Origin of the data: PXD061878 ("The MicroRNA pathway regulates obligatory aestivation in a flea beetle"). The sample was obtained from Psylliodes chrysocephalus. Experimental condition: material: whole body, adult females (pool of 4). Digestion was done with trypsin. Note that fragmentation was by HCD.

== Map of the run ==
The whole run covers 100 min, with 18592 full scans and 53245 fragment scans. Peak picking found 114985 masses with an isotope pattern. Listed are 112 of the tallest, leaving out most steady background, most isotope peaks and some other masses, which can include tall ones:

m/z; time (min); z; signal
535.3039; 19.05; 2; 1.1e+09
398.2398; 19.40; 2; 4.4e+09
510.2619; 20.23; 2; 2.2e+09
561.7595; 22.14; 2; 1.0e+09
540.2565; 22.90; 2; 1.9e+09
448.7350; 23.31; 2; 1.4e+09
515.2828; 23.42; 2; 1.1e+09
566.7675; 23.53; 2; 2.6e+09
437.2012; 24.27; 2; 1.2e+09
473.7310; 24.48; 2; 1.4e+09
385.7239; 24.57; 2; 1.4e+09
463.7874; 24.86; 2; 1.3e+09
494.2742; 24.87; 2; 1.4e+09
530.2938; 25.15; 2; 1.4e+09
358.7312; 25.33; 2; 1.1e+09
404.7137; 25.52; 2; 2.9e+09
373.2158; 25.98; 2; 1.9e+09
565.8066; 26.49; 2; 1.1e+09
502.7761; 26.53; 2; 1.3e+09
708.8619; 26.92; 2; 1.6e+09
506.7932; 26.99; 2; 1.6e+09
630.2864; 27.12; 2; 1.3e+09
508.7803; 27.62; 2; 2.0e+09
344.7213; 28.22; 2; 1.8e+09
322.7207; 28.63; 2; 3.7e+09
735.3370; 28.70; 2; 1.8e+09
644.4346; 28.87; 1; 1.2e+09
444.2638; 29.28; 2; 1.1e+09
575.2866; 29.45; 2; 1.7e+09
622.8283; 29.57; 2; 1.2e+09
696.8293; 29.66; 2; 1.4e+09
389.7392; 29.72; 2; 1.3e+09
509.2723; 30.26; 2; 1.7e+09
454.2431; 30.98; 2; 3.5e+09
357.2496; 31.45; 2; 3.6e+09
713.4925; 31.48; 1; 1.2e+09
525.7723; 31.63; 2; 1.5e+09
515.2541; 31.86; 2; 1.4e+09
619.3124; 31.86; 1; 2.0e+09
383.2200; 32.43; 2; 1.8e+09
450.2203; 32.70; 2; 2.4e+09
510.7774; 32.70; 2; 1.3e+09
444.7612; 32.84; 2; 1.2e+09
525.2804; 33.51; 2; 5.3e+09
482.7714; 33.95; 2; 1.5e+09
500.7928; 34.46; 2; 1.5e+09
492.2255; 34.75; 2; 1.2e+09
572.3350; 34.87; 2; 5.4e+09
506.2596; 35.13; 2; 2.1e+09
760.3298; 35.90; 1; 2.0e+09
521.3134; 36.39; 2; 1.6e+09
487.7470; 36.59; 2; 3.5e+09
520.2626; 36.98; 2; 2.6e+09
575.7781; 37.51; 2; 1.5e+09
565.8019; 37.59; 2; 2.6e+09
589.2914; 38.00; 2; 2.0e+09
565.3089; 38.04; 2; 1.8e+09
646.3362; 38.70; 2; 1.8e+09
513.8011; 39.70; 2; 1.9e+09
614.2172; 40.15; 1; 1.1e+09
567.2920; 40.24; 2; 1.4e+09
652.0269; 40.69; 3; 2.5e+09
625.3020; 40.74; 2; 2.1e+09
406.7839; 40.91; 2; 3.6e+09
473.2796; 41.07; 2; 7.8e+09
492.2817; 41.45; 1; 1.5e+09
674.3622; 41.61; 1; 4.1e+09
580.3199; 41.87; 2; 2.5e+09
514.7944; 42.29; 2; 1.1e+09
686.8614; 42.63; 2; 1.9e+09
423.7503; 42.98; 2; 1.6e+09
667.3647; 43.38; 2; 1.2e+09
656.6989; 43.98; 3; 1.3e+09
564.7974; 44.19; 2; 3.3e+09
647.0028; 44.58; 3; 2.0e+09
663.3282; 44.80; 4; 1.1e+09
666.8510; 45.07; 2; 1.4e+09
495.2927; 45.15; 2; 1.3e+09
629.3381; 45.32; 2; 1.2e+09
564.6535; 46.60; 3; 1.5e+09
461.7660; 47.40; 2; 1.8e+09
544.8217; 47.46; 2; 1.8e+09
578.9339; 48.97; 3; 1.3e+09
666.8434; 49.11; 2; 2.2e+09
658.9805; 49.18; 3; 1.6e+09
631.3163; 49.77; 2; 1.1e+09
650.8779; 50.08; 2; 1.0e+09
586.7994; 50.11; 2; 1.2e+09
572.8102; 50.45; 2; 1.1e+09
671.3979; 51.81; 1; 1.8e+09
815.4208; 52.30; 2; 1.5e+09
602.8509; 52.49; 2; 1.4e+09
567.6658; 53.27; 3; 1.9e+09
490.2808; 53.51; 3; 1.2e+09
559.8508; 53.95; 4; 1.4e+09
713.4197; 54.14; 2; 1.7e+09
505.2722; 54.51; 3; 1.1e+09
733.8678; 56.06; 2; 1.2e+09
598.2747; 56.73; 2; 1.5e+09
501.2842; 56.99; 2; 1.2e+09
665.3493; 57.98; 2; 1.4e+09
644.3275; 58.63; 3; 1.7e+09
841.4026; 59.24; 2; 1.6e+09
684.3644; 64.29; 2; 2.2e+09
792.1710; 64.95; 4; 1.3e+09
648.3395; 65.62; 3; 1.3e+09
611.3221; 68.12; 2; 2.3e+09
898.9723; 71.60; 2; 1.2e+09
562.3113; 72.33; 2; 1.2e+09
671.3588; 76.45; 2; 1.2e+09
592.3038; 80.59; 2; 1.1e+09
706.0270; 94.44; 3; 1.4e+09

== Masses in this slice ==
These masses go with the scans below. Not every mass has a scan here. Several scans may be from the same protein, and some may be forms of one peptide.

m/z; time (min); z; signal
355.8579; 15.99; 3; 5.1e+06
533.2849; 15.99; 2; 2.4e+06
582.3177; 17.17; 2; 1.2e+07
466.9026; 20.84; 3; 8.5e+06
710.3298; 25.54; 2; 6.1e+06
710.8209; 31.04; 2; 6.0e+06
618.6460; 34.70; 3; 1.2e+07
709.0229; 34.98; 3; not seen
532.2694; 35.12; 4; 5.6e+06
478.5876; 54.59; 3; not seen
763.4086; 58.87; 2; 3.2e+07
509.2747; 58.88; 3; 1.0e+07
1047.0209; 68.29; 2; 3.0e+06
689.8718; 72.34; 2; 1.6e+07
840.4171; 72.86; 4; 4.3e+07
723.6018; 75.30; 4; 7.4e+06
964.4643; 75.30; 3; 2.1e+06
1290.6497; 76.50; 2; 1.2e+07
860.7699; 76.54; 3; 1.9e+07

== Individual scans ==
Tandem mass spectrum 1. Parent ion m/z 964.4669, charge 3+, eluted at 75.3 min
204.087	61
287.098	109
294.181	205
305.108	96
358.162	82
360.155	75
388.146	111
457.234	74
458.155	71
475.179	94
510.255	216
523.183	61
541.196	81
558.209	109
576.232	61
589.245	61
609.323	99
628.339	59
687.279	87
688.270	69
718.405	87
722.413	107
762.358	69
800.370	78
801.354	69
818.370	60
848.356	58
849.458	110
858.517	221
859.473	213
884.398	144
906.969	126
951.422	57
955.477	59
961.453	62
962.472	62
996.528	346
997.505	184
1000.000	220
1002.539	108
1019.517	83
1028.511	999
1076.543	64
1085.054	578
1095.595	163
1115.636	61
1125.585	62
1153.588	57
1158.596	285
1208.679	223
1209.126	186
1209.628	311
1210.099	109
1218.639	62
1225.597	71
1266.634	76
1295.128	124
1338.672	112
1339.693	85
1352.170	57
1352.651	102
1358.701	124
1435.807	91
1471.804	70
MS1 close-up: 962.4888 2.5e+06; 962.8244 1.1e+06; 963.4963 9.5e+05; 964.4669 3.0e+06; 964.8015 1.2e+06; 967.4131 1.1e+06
Potential peptides: {"STNGDTFLGGEDFDNILVHHLVSEFK": "confident, 99%"}
Protein: Heat shock 70 kDa protein cognate 5 (PSYICH_LOCUS1423, A0A9P0G7L8)
Explained peaks:
| m/z | ion |
|---|---|
| 294.181 | y2 |
| 510.255 | y4 |
| 609.323 | y5 |
| 722.413 | y6 |
| 859.473 | y7 |
| 996.528 | y8 |
| 1095.595 | y9 |
| 1208.679 | y10 |
| 1435.807 | y12 |
| 718.405 | y12++ |
| 849.458 | y14++ |
| 906.969 | y15++ |
| 1000.000 | y17++ |
| 1028.511 | y18++ |
| 1085.054 | y19++ |
| 1158.596 | y20++ |
| 1209.126 | y21++ |
| 1266.634 | y22++ |
| 1295.128 | y23++ |
| 1352.170 | y24++ |
| 360.155 | b4 |
| 475.179 | b5 |
| 576.232 | b6 |
| 962.472 | y16-H2O++ |
| 1019.517 | y18-H2O++ |
| 1076.543 | y19-NH3++ |
| 458.155 | b5-NH3 |
| 558.209 | b6-H2O |
| 818.370 | b8-H2O |
| 287.098 | int. NGD |
| 388.146 | int. TNGD |
| 1209.628 | y21++ isotope |

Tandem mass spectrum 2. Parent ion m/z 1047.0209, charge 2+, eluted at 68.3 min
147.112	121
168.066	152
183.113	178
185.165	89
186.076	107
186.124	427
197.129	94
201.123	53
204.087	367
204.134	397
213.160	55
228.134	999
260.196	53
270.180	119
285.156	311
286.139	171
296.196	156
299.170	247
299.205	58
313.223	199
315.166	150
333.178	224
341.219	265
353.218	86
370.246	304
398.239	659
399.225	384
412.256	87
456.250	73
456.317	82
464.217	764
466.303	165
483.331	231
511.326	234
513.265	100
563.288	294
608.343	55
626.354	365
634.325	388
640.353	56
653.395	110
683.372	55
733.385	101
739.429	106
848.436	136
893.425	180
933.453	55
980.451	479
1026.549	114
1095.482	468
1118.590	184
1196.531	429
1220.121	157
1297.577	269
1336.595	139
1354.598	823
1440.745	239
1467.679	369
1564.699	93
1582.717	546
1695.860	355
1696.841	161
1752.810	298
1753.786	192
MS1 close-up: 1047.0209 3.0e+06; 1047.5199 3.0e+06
Potential peptides: {"GAVIGIDLGTTN[+0.9840]SC[+57.0215]VAVMEGK": "confident, 99%"}
Protein: Heat shock 70 kDa protein cognate 5 (PSYICH_LOCUS1423, A0A9P0G7L8)
Explained peaks:
| m/z | ion |
|---|---|
| 147.112 | y1 |
| 204.134 | y2 |
| 333.178 | y3 |
| 464.217 | y4 |
| 563.288 | y5 |
| 634.325 | y6 |
| 733.385 | y7 |
| 893.425 | y8 |
| 980.451 | y9 |
| 1095.482 | y10 |
| 1196.531 | y11 |
| 1297.577 | y12 |
| 1354.598 | y13 |
| 1467.679 | y14 |
| 1582.717 | y15 |
| 1752.810 | y17 |
| 933.453 | y18++ |
| 228.134 | b3 |
| 341.219 | b4 |
| 398.239 | b5 |
| 511.326 | b6 |
| 626.354 | b7 |
| 739.429 | b8 |
| 186.124 | y2-H2O |
| 315.166 | y3-H2O |
| 1336.595 | y13-H2O |
| 1564.699 | y15-H2O |
| 608.343 | b7-H2O |
| 313.223 | a4 |
| 370.246 | a5 |
| 483.331 | a6 |
| 185.165 | int. VI-CO |
| 213.160 | int. VI |
| 270.180 | int. VIG |
| 286.139 | int. GID |
| 399.225 | int. IGID |

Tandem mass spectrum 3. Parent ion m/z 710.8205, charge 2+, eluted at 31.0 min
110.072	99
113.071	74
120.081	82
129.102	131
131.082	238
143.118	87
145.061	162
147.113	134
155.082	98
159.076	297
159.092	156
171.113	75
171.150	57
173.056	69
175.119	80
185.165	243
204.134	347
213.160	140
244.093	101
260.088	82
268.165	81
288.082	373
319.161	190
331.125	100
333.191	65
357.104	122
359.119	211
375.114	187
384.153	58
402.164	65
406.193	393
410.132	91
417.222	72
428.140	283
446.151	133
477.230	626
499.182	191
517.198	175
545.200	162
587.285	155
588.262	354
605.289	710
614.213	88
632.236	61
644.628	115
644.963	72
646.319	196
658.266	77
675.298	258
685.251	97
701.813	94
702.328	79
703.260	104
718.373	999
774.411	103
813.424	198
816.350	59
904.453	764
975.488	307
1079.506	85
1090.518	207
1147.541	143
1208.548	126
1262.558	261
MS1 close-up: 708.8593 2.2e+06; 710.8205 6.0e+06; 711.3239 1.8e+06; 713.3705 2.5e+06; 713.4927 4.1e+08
Potential peptides: {"ASN[+0.9840]GDAWIQASDGK": "confident, 99%"}
Protein: Heat shock 70 kDa protein cognate 5 (PSYICH_LOCUS1423, A0A9P0G7L8)
Explained peaks:
| m/z | ion |
|---|---|
| 147.113 | y1 |
| 204.134 | y2 |
| 319.161 | y3 |
| 406.193 | y4 |
| 477.230 | y5 |
| 605.289 | y6 |
| 718.373 | y7 |
| 904.453 | y8 |
| 975.488 | y9 |
| 1090.518 | y10 |
| 1147.541 | y11 |
| 1262.558 | y12 |
| 675.298 | y13++ |
| 159.076 | b2 |
| 331.125 | b4 |
| 446.151 | b5 |
| 816.350 | b8 |
| 129.102 | y1-H2O |
| 588.262 | y6-NH3 |
| 428.140 | b5-H2O |
| 499.182 | b6-H2O |
| 685.251 | b7-H2O |
| 131.082 | a2 |
| 701.813 | precursor-H2O++ |
| 145.061 | int. N[+0.9840]G-CO |
| 173.056 | int. N[+0.9840]G |
| 244.093 | int. GDA |
| 260.088 | int. SN[+0.9840]G |
| 288.082 | int. N[+0.9840]GD |
| 359.119 | int. N[+0.9840]GDA |
| 375.114 | int. SN[+0.9840]GD |
| 402.164 | int. QASD |
| 159.092 | Imm-W |

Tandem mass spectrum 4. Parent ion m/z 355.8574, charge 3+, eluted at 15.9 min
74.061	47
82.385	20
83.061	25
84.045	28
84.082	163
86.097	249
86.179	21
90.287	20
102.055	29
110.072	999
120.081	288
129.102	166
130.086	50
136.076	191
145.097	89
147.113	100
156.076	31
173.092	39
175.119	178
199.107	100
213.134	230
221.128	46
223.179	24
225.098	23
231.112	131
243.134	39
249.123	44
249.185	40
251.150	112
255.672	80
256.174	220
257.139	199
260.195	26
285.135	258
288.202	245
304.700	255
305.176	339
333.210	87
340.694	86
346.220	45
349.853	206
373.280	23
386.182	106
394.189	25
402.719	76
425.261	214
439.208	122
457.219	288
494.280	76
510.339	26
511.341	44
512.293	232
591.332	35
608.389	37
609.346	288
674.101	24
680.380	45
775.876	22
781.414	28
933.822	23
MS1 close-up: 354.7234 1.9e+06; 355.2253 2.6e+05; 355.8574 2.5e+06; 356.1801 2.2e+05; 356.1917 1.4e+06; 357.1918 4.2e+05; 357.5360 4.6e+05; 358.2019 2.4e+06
Potential peptides: {"HFTAPSHIR": "confident, 99%"}
Protein: KOW domain-containing protein (PSYICH_LOCUS10398, A0A9P0CZF2)
Explained peaks:
| m/z | ion |
|---|---|
| 175.119 | y1 |
| 288.202 | y2 |
| 425.261 | y3 |
| 213.134 | y3++ |
| 512.293 | y4 |
| 609.346 | y5 |
| 305.176 | y5++ |
| 680.380 | y6 |
| 340.694 | y6++ |
| 285.135 | b2 |
| 386.182 | b3 |
| 457.219 | b4 |
| 494.280 | y4-H2O |
| 591.332 | y5-H2O |
| 439.208 | b4-H2O |
| 257.139 | a2 |
| 349.853 | precursor-H2O+++ |
| 145.097 | int. TA-CO |
| 173.092 | int. TA |
| 221.128 | int. FT-CO |
| 225.098 | int. SH |
| 231.112 | int. FT-H2O |
| 249.123 | int. FT |
| 251.150 | int. HI |
| 74.061 | Imm-T |
| 86.097 | Imm-L/I |
| 110.072 | Imm-H |
| 120.081 | Imm-F |

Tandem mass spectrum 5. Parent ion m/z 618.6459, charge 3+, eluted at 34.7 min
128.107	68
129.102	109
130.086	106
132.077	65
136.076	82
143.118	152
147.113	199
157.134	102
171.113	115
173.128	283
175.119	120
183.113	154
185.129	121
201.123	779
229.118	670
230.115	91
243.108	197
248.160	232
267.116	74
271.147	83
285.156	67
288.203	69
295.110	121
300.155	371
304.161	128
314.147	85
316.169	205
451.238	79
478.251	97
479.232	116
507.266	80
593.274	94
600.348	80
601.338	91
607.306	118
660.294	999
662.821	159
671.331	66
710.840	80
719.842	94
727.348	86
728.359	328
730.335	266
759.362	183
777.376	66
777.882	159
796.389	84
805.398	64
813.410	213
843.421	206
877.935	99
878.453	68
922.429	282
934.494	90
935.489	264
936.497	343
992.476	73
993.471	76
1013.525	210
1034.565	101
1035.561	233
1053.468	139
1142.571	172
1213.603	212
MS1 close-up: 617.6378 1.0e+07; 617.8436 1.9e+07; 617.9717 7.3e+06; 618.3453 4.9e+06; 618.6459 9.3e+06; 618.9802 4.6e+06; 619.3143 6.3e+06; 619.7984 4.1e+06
Potential peptides: {"VEAVNQAEGIIHDTETK": "confident, 99%"}
Protein: Heat shock 70 kDa protein cognate 5 (PSYICH_LOCUS1423, A0A9P0G7L8)
Explained peaks:
| m/z | ion |
|---|---|
| 147.113 | y1 |
| 248.160 | y2 |
| 478.251 | y4 |
| 593.274 | y5 |
| 730.335 | y6 |
| 843.421 | y7 |
| 1013.525 | y9 |
| 507.266 | y9++ |
| 1142.571 | y10 |
| 1213.603 | y11 |
| 607.306 | y11++ |
| 671.331 | y12++ |
| 728.359 | y13++ |
| 777.882 | y14++ |
| 813.410 | y15++ |
| 877.935 | y16++ |
| 229.118 | b2 |
| 300.155 | b3 |
| 129.102 | y1-H2O |
| 130.086 | y1-NH3 |
| 662.821 | y12-NH3++ |
| 719.842 | y13-NH3++ |
| 201.123 | a2 |
| 143.118 | int. AV-CO |
| 171.113 | int. AV |
| 243.108 | int. NQ |
| 285.156 | int. AVN |
| 314.147 | int. NQA |

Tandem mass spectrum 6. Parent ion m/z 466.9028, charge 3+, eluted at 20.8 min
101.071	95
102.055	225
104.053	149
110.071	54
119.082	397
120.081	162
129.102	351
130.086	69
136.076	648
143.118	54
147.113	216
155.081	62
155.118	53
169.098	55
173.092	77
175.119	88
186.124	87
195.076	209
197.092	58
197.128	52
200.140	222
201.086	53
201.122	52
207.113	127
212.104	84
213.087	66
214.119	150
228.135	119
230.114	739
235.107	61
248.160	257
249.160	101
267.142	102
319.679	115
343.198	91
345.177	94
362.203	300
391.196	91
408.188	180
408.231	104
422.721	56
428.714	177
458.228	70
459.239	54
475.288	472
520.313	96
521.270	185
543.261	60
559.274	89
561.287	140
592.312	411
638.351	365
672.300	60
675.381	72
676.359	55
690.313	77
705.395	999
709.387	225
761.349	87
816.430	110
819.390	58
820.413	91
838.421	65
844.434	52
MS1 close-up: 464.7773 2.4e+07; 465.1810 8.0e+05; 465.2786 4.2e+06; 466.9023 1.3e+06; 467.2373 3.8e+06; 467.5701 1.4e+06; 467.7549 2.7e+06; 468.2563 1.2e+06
Potential peptides: {"MKETAEAYLNTK": "confident, 99%"}
Protein: Heat shock 70 kDa protein cognate 5 (PSYICH_LOCUS1423, A0A9P0G7L8)
Explained peaks:
| m/z | ion |
|---|---|
| 147.113 | y1 |
| 248.160 | y2 |
| 362.203 | y3 |
| 475.288 | y4 |
| 638.351 | y5 |
| 319.679 | y5++ |
| 709.387 | y6 |
| 690.313 | b6 |
| 761.349 | b7 |
| 129.102 | y1-H2O |
| 130.086 | y1-NH3 |
| 345.177 | y3-NH3 |
| 173.092 | y3-NH3++ |
| 820.413 | y7-H2O |
| 543.261 | b5-H2O |
| 672.300 | b6-H2O |
| 391.196 | int. YLN |
| 102.055 | Imm-E |
| 104.053 | Imm-M |
| 136.076 | Imm-Y |
Probable second peptide in the scan: TQLAIC[+57.0215]TK, 2+, precursor 467.76. Ions: b2 230.114, b3 343.198, y3 408.188, y5 592.312, y6 705.395

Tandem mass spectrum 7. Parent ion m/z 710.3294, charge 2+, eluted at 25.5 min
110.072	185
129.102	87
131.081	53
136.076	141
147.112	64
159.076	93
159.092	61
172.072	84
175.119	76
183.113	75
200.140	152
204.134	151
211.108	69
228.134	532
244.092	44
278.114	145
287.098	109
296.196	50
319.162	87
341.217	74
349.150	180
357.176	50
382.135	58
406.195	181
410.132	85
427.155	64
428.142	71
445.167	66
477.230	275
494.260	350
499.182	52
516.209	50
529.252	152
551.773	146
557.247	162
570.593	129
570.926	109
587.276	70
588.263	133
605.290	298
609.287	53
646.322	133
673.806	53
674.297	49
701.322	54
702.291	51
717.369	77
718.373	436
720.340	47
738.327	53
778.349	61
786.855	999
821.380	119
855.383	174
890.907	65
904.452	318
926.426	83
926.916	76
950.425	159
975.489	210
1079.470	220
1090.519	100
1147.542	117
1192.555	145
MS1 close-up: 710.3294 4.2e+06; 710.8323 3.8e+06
Against scan 3, the neutral mass is about 0.98 Da lighter. The peaks in common include that scan's y4, y5, y6, y7, y8, y9, y10 and y11. Shifted by that mass: that scan's b5 to 445.167.
Potential peptides: {"ASNGDAWIQASDGK": "confident, 99%"}
Protein: Heat shock 70 kDa protein cognate 5 (PSYICH_LOCUS1423, A0A9P0G7L8)
Explained peaks:
| m/z | ion |
|---|---|
| 147.112 | y1 |
| 204.134 | y2 |
| 319.162 | y3 |
| 406.195 | y4 |
| 477.230 | y5 |
| 605.290 | y6 |
| 718.373 | y7 |
| 904.452 | y8 |
| 975.489 | y9 |
| 1090.519 | y10 |
| 1147.542 | y11 |
| 159.076 | b2 |
| 445.167 | b5 |
| 516.209 | b6 |
| 702.291 | b7 |
| 129.102 | y1-H2O |
| 587.276 | y6-H2O |
| 588.263 | y6-NH3 |
| 427.155 | b5-H2O |
| 428.142 | b5-NH3 |
| 499.182 | b6-NH3 |
| 131.081 | a2 |
| 701.322 | precursor-H2O++ |
| 244.092 | int. GDA |
| 287.098 | int. NGD |
| 159.092 | Imm-W |

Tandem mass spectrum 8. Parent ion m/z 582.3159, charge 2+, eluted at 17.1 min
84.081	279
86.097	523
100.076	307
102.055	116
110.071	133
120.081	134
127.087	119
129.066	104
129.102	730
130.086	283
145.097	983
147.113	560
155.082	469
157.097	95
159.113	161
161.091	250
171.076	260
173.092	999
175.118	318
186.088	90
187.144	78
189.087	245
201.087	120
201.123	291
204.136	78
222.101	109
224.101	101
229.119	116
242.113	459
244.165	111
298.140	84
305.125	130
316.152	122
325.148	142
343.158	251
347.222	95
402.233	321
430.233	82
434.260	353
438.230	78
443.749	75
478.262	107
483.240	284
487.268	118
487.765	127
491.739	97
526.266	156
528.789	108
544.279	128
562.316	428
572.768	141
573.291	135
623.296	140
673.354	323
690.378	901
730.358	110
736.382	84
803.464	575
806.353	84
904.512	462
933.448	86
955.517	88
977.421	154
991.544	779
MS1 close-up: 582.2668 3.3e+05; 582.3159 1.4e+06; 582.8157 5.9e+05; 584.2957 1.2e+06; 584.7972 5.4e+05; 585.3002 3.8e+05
Potential peptides: {"ATSTLQQSSLK": "confident, 99%"}
Protein: Heat shock 70 kDa protein cognate 5 (PSYICH_LOCUS1423, A0A9P0G7L8)
Explained peaks:
| m/z | ion |
|---|---|
| 147.113 | y1 |
| 434.260 | y4 |
| 562.316 | y5 |
| 690.378 | y6 |
| 803.464 | y7 |
| 402.233 | y7++ |
| 904.512 | y8 |
| 991.544 | y9 |
| 173.092 | b2 |
| 129.102 | y1-H2O |
| 130.086 | y1-NH3 |
| 673.354 | y6-NH3 |
| 443.749 | y8-H2O++ |
| 487.268 | y9-H2O++ |
| 487.765 | y9-NH3++ |
| 155.082 | b2-H2O |
| 242.113 | b3-H2O |
| 343.158 | b4-H2O |
| 145.097 | a2 |
| 161.091 | int. TS-CO |
| 171.076 | int. TS-H2O |
| 189.087 | int. TS |
| 201.123 | int. SL |
| 84.081 | Imm-K-NH3 |
| 86.097 | Imm-L/I |

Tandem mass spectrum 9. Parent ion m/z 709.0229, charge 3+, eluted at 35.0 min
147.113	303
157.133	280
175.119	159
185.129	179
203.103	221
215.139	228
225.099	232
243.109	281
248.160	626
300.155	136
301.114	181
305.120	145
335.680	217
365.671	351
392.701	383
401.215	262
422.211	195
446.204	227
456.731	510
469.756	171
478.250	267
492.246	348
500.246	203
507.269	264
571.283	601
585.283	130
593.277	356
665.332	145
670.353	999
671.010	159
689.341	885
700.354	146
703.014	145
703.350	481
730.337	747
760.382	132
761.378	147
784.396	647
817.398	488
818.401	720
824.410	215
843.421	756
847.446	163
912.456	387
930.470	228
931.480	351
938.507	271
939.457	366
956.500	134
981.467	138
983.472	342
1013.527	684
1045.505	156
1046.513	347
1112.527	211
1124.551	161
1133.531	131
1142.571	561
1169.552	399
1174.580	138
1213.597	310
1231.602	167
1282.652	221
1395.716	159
Relative to scan 5, the neutral mass is about 271.13 Da heavier. The peaks in common include that scan's y4, y5, y6, y7, y9, y9++, y10 and y11. Moved by the same mass: that scan's b2 to 500.246 (b4 here), b3 to 571.283 (b5 here).
Potential peptides: {"DRVEAVNQAEGIIHDTETK": "confident, 99%"}
Protein: Heat shock 70 kDa protein cognate 5 (PSYICH_LOCUS1423, A0A9P0G7L8)
Explained peaks:
| m/z | ion |
|---|---|
| 147.113 | y1 |
| 248.160 | y2 |
| 478.250 | y4 |
| 593.277 | y5 |
| 730.337 | y6 |
| 365.671 | y6++ |
| 843.421 | y7 |
| 422.211 | y7++ |
| 956.500 | y8 |
| 1013.527 | y9 |
| 507.269 | y9++ |
| 1142.571 | y10 |
| 1213.597 | y11 |
| 500.246 | b4 |
| 571.283 | b5 |
| 670.353 | b6 |
| 335.680 | b6++ |
| 784.396 | b7 |
| 392.701 | b7++ |
| 912.456 | b8 |
| 456.731 | b8++ |
| 492.246 | b9++ |
| 1112.527 | b10 |
| 1169.552 | b11 |
| 585.283 | b11++ |
| 1282.652 | b12 |
| 1395.716 | b13 |
| 824.410 | b15++ |
| 939.457 | b17++ |
| 469.756 | y8-H2O++ |
| 1124.551 | y10-H2O |
| 981.467 | b18-NH3++ |
| 703.014 | precursor-H2O+++ |
| 703.350 | precursor-NH3+++ |
| 243.109 | int. NQ |
| 300.155 | int. VEA |

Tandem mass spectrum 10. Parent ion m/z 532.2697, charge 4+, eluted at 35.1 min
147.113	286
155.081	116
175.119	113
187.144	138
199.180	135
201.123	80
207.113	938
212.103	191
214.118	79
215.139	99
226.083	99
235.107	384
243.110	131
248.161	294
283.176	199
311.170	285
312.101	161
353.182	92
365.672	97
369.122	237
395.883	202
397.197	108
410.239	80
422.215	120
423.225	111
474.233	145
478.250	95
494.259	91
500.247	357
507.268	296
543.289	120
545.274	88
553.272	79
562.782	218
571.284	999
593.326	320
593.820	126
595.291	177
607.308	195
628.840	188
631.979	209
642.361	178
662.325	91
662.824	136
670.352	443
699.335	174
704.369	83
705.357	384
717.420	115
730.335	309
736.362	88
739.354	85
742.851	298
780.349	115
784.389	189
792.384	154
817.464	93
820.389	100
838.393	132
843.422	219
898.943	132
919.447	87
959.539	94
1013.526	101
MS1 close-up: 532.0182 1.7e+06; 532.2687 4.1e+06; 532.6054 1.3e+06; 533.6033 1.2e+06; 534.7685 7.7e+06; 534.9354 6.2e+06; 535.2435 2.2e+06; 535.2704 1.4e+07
Potential peptides: {"DRVEAVNQAEGIIHDTETK selected as M+1": "confident, 99%"}
Protein: Heat shock 70 kDa protein cognate 5 (PSYICH_LOCUS1423, A0A9P0G7L8)
Explained peaks:
| m/z | ion |
|---|---|
| 147.113 | y1 |
| 248.161 | y2 |
| 478.250 | y4 |
| 730.335 | y6 |
| 365.672 | y6++ |
| 843.422 | y7 |
| 422.215 | y7++ |
| 1013.526 | y9 |
| 507.268 | y9++ |
| 607.308 | y11++ |
| 500.247 | b4 |
| 571.284 | b5 |
| 670.352 | b6 |
| 784.389 | b7 |
| 562.782 | y10-H2O++ |
| 662.325 | y12-H2O++ |
| 662.824 | y12-NH3++ |
| 553.272 | b5-H2O |
| 543.289 | a5 |
| 642.361 | a6 |

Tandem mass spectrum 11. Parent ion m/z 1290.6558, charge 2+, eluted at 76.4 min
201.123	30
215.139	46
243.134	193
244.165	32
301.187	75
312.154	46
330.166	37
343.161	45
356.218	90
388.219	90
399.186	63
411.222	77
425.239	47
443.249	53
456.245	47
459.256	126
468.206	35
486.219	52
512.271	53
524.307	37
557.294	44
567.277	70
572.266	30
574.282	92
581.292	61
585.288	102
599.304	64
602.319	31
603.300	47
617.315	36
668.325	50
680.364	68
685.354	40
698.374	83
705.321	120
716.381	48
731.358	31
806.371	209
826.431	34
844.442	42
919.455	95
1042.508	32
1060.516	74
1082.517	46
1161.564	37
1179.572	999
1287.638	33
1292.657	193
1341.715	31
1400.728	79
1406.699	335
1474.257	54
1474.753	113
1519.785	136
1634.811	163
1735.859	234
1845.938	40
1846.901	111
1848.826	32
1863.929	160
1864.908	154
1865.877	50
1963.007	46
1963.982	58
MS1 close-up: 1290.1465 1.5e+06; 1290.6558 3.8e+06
Potential peptides: {"IELSSSVQTDINLPYLTMDASGPK selected as M+1": "confident, 99%"}
Protein: Heat shock 70 kDa protein cognate 5 (PSYICH_LOCUS1423, A0A9P0G7L8)
Explained peaks:
| m/z | ion |
|---|---|
| 244.165 | y2 |
| 301.187 | y3 |
| 388.219 | y4 |
| 459.256 | y5 |
| 574.282 | y6 |
| 705.321 | y7 |
| 806.371 | y8 |
| 919.455 | y9 |
| 1082.517 | y10 |
| 1179.572 | y11 |
| 1292.657 | y12 |
| 1406.699 | y13 |
| 1519.785 | y14 |
| 1634.811 | y15 |
| 1735.859 | y16 |
| 1863.929 | y17 |
| 243.134 | b2 |
| 356.218 | b3 |
| 443.249 | b4 |
| 617.315 | b6 |
| 716.381 | b7 |
| 844.442 | b8 |
| 1060.516 | b10 |
| 1287.638 | b12 |
| 1400.728 | b13 |
| 1161.564 | y11-H2O |
| 1846.901 | y17-NH3 |
| 425.239 | b4-H2O |
| 512.271 | b5-H2O |
| 599.304 | b6-H2O |
| 698.374 | b7-H2O |
| 826.431 | b8-H2O |
| 1042.508 | b10-H2O |
| 215.139 | a2 |
| 201.123 | int. LS |
| 312.154 | int. ELS-H2O |
| 330.166 | int. ELS |
| 343.161 | int. DIN |
| 456.245 | int. DINL |

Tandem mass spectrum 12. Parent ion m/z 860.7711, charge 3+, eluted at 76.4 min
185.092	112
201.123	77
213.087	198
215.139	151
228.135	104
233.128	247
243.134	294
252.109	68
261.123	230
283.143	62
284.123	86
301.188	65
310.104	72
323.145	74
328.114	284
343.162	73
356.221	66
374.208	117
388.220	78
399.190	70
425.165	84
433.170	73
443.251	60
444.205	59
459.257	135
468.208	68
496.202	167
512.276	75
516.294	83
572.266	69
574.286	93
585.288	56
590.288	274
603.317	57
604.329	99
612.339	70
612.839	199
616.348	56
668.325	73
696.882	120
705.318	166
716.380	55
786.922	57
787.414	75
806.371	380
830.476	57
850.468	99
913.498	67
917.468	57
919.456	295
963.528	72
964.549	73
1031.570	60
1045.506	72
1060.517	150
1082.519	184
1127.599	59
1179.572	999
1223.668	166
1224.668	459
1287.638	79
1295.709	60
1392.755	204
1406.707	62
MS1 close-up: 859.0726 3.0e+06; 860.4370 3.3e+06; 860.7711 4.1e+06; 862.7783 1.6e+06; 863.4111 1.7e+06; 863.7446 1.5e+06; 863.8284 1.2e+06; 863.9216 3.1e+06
Potential peptides: {"IELSSSVQTDINLPYLTMDASGPK selected as M+1": "confident, 99%"}
Protein: Heat shock 70 kDa protein cognate 5 (PSYICH_LOCUS1423, A0A9P0G7L8)
Explained peaks:
| m/z | ion |
|---|---|
| 301.188 | y3 |
| 388.220 | y4 |
| 459.257 | y5 |
| 574.286 | y6 |
| 705.318 | y7 |
| 806.371 | y8 |
| 919.456 | y9 |
| 1082.519 | y10 |
| 1179.572 | y11 |
| 590.288 | y11++ |
| 1406.707 | y13 |
| 243.134 | b2 |
| 356.221 | b3 |
| 443.251 | b4 |
| 716.380 | b7 |
| 1060.517 | b10 |
| 1287.638 | b12 |
| 512.276 | b5-H2O |
| 215.139 | a2 |
| 201.123 | int. LS |
| 228.135 | int. VQ |
| 233.128 | int. PY-CO |
| 261.123 | int. PY |
| 343.162 | int. DIN |
| 374.208 | int. LPY |

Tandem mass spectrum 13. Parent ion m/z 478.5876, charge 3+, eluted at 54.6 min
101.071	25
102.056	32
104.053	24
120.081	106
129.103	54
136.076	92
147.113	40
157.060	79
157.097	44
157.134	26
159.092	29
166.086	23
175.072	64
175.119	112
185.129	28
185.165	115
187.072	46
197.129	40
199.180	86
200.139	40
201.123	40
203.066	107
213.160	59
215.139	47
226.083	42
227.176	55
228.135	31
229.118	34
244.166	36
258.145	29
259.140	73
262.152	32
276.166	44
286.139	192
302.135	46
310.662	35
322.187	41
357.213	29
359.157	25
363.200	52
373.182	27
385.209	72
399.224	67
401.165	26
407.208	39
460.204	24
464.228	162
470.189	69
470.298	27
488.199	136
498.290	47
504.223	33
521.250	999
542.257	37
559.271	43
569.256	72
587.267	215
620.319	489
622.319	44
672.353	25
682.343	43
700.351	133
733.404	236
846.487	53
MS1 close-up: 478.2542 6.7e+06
Potential peptides: {"SDVGEVILVGGMTR selected as M+1": "confident, 99%"}
Protein: Heat shock 70 kDa protein cognate 5 (PSYICH_LOCUS1423, A0A9P0G7L8)
Explained peaks:
| m/z | ion |
|---|---|
| 175.119 | y1 |
| 276.166 | y2 |
| 407.208 | y3 |
| 464.228 | y4 |
| 521.250 | y5 |
| 620.319 | y6 |
| 310.662 | y6++ |
| 733.404 | y7 |
| 846.487 | y8 |
| 203.066 | b2 |
| 302.135 | b3 |
| 359.157 | b4 |
| 488.199 | b5 |
| 587.267 | b6 |
| 700.351 | b7 |
| 259.140 | y2-NH3 |
| 504.223 | y5-NH3 |
| 470.189 | b5-H2O |
| 569.256 | b6-H2O |
| 682.343 | b7-H2O |
| 175.072 | a2 |
| 460.204 | a5 |
| 559.271 | a6 |
| 672.353 | a7 |
| 129.103 | int. VG-CO |
| 157.097 | int. VG |
| 185.165 | int. VI-CO |
| 187.072 | int. GE |
| 199.180 | int. IL-CO |
| 201.123 | int. EV-CO |
| 213.160 | int. VI |
| 227.176 | int. IL |
| 229.118 | int. EV |
| 286.139 | int. VGE |
| 385.209 | int. VGEV |
| 399.224 | int. GEVI |
| 401.165 | int. DVGE |
| 102.056 | Imm-E |
| 104.053 | Imm-M |

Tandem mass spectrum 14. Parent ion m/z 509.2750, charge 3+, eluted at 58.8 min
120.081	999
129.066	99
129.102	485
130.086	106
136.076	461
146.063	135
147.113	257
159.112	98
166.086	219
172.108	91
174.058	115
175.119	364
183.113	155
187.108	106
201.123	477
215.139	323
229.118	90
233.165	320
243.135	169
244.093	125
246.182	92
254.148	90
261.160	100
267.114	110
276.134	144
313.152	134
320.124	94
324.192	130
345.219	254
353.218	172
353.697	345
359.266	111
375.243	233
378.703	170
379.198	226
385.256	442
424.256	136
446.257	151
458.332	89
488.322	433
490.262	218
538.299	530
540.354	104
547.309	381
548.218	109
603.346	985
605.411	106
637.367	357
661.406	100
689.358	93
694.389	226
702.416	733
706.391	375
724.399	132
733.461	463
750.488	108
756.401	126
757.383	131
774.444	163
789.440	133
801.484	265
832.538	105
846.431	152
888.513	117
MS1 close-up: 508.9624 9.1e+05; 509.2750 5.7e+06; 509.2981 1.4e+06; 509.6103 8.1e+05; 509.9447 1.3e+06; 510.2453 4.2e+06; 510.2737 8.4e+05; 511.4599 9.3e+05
Potential peptides: {"MYSPSQVGAFVLVK": "confident, 99%"}
Protein: Heat shock 70 kDa protein cognate 5 (PSYICH_LOCUS1423, A0A9P0G7L8)
Explained peaks:
| m/z | ion |
|---|---|
| 147.113 | y1 |
| 246.182 | y2 |
| 359.266 | y3 |
| 458.332 | y4 |
| 605.411 | y5 |
| 733.461 | y7 |
| 832.538 | y8 |
| 129.102 | y1-H2O |
| 130.086 | y1-NH3 |
| 548.218 | b5-H2O |
| 267.114 | a2 |
| 120.081 | Imm-F |
| 136.076 | Imm-Y |

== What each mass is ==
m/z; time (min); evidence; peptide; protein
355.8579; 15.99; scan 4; HFTAPSHIR; KOW domain-containing protein (A0A9P0CZF2)
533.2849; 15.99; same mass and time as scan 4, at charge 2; HFTAPSHIR; KOW domain-containing protein (A0A9P0CZF2)
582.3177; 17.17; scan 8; ATSTLQQSSLK; Heat shock 70 kDa protein cognate 5 (A0A9P0G7L8)
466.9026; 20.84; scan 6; MKETAEAYLNTK; Heat shock 70 kDa protein cognate 5 (A0A9P0G7L8)
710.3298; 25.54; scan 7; ASNGDAWIQASDGK; Heat shock 70 kDa protein cognate 5 (A0A9P0G7L8)
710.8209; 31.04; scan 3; ASN[+0.9840]GDAWIQASDGK; Heat shock 70 kDa protein cognate 5 (A0A9P0G7L8)
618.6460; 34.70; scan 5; VEAVNQAEGIIHDTETK; Heat shock 70 kDa protein cognate 5 (A0A9P0G7L8)
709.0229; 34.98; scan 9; DRVEAVNQAEGIIHDTETK; Heat shock 70 kDa protein cognate 5 (A0A9P0G7L8)
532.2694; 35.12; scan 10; DRVEAVNQAEGIIHDTETK selected as M+1; Heat shock 70 kDa protein cognate 5 (A0A9P0G7L8)
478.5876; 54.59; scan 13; SDVGEVILVGGMTR selected as M+1; Heat shock 70 kDa protein cognate 5 (A0A9P0G7L8)
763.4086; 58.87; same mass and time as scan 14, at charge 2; MYSPSQVGAFVLVK; Heat shock 70 kDa protein cognate 5 (A0A9P0G7L8)
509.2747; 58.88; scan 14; MYSPSQVGAFVLVK; Heat shock 70 kDa protein cognate 5 (A0A9P0G7L8)
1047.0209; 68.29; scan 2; GAVIGIDLGTTN[+0.9840]SC[+57.0215]VAVMEGK; Heat shock 70 kDa protein cognate 5 (A0A9P0G7L8)
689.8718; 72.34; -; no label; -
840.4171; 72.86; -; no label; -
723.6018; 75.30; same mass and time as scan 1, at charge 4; STNGDTFLGGEDFDNILVHHLVSEFK; Heat shock 70 kDa protein cognate 5 (A0A9P0G7L8)
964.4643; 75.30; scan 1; STNGDTFLGGEDFDNILVHHLVSEFK; Heat shock 70 kDa protein cognate 5 (A0A9P0G7L8)
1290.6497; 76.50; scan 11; IELSSSVQTDINLPYLTMDASGPK selected as M+1; Heat shock 70 kDa protein cognate 5 (A0A9P0G7L8)
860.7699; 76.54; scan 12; IELSSSVQTDINLPYLTMDASGPK selected as M+1; Heat shock 70 kDa protein cognate 5 (A0A9P0G7L8)

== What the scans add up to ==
- Scans 1, 2, 3, 5, 6, 7, 8, 9, 10, 11, 12, 13 and 14: 10 peptides of Heat shock 70 kDa protein cognate 5 (PSYICH_LOCUS1423, A0A9P0G7L8). These scans cover residues 58-78, 152-191, 272-297, 323-346, 384-397, 583-601 and 642-652 of its 700 residues.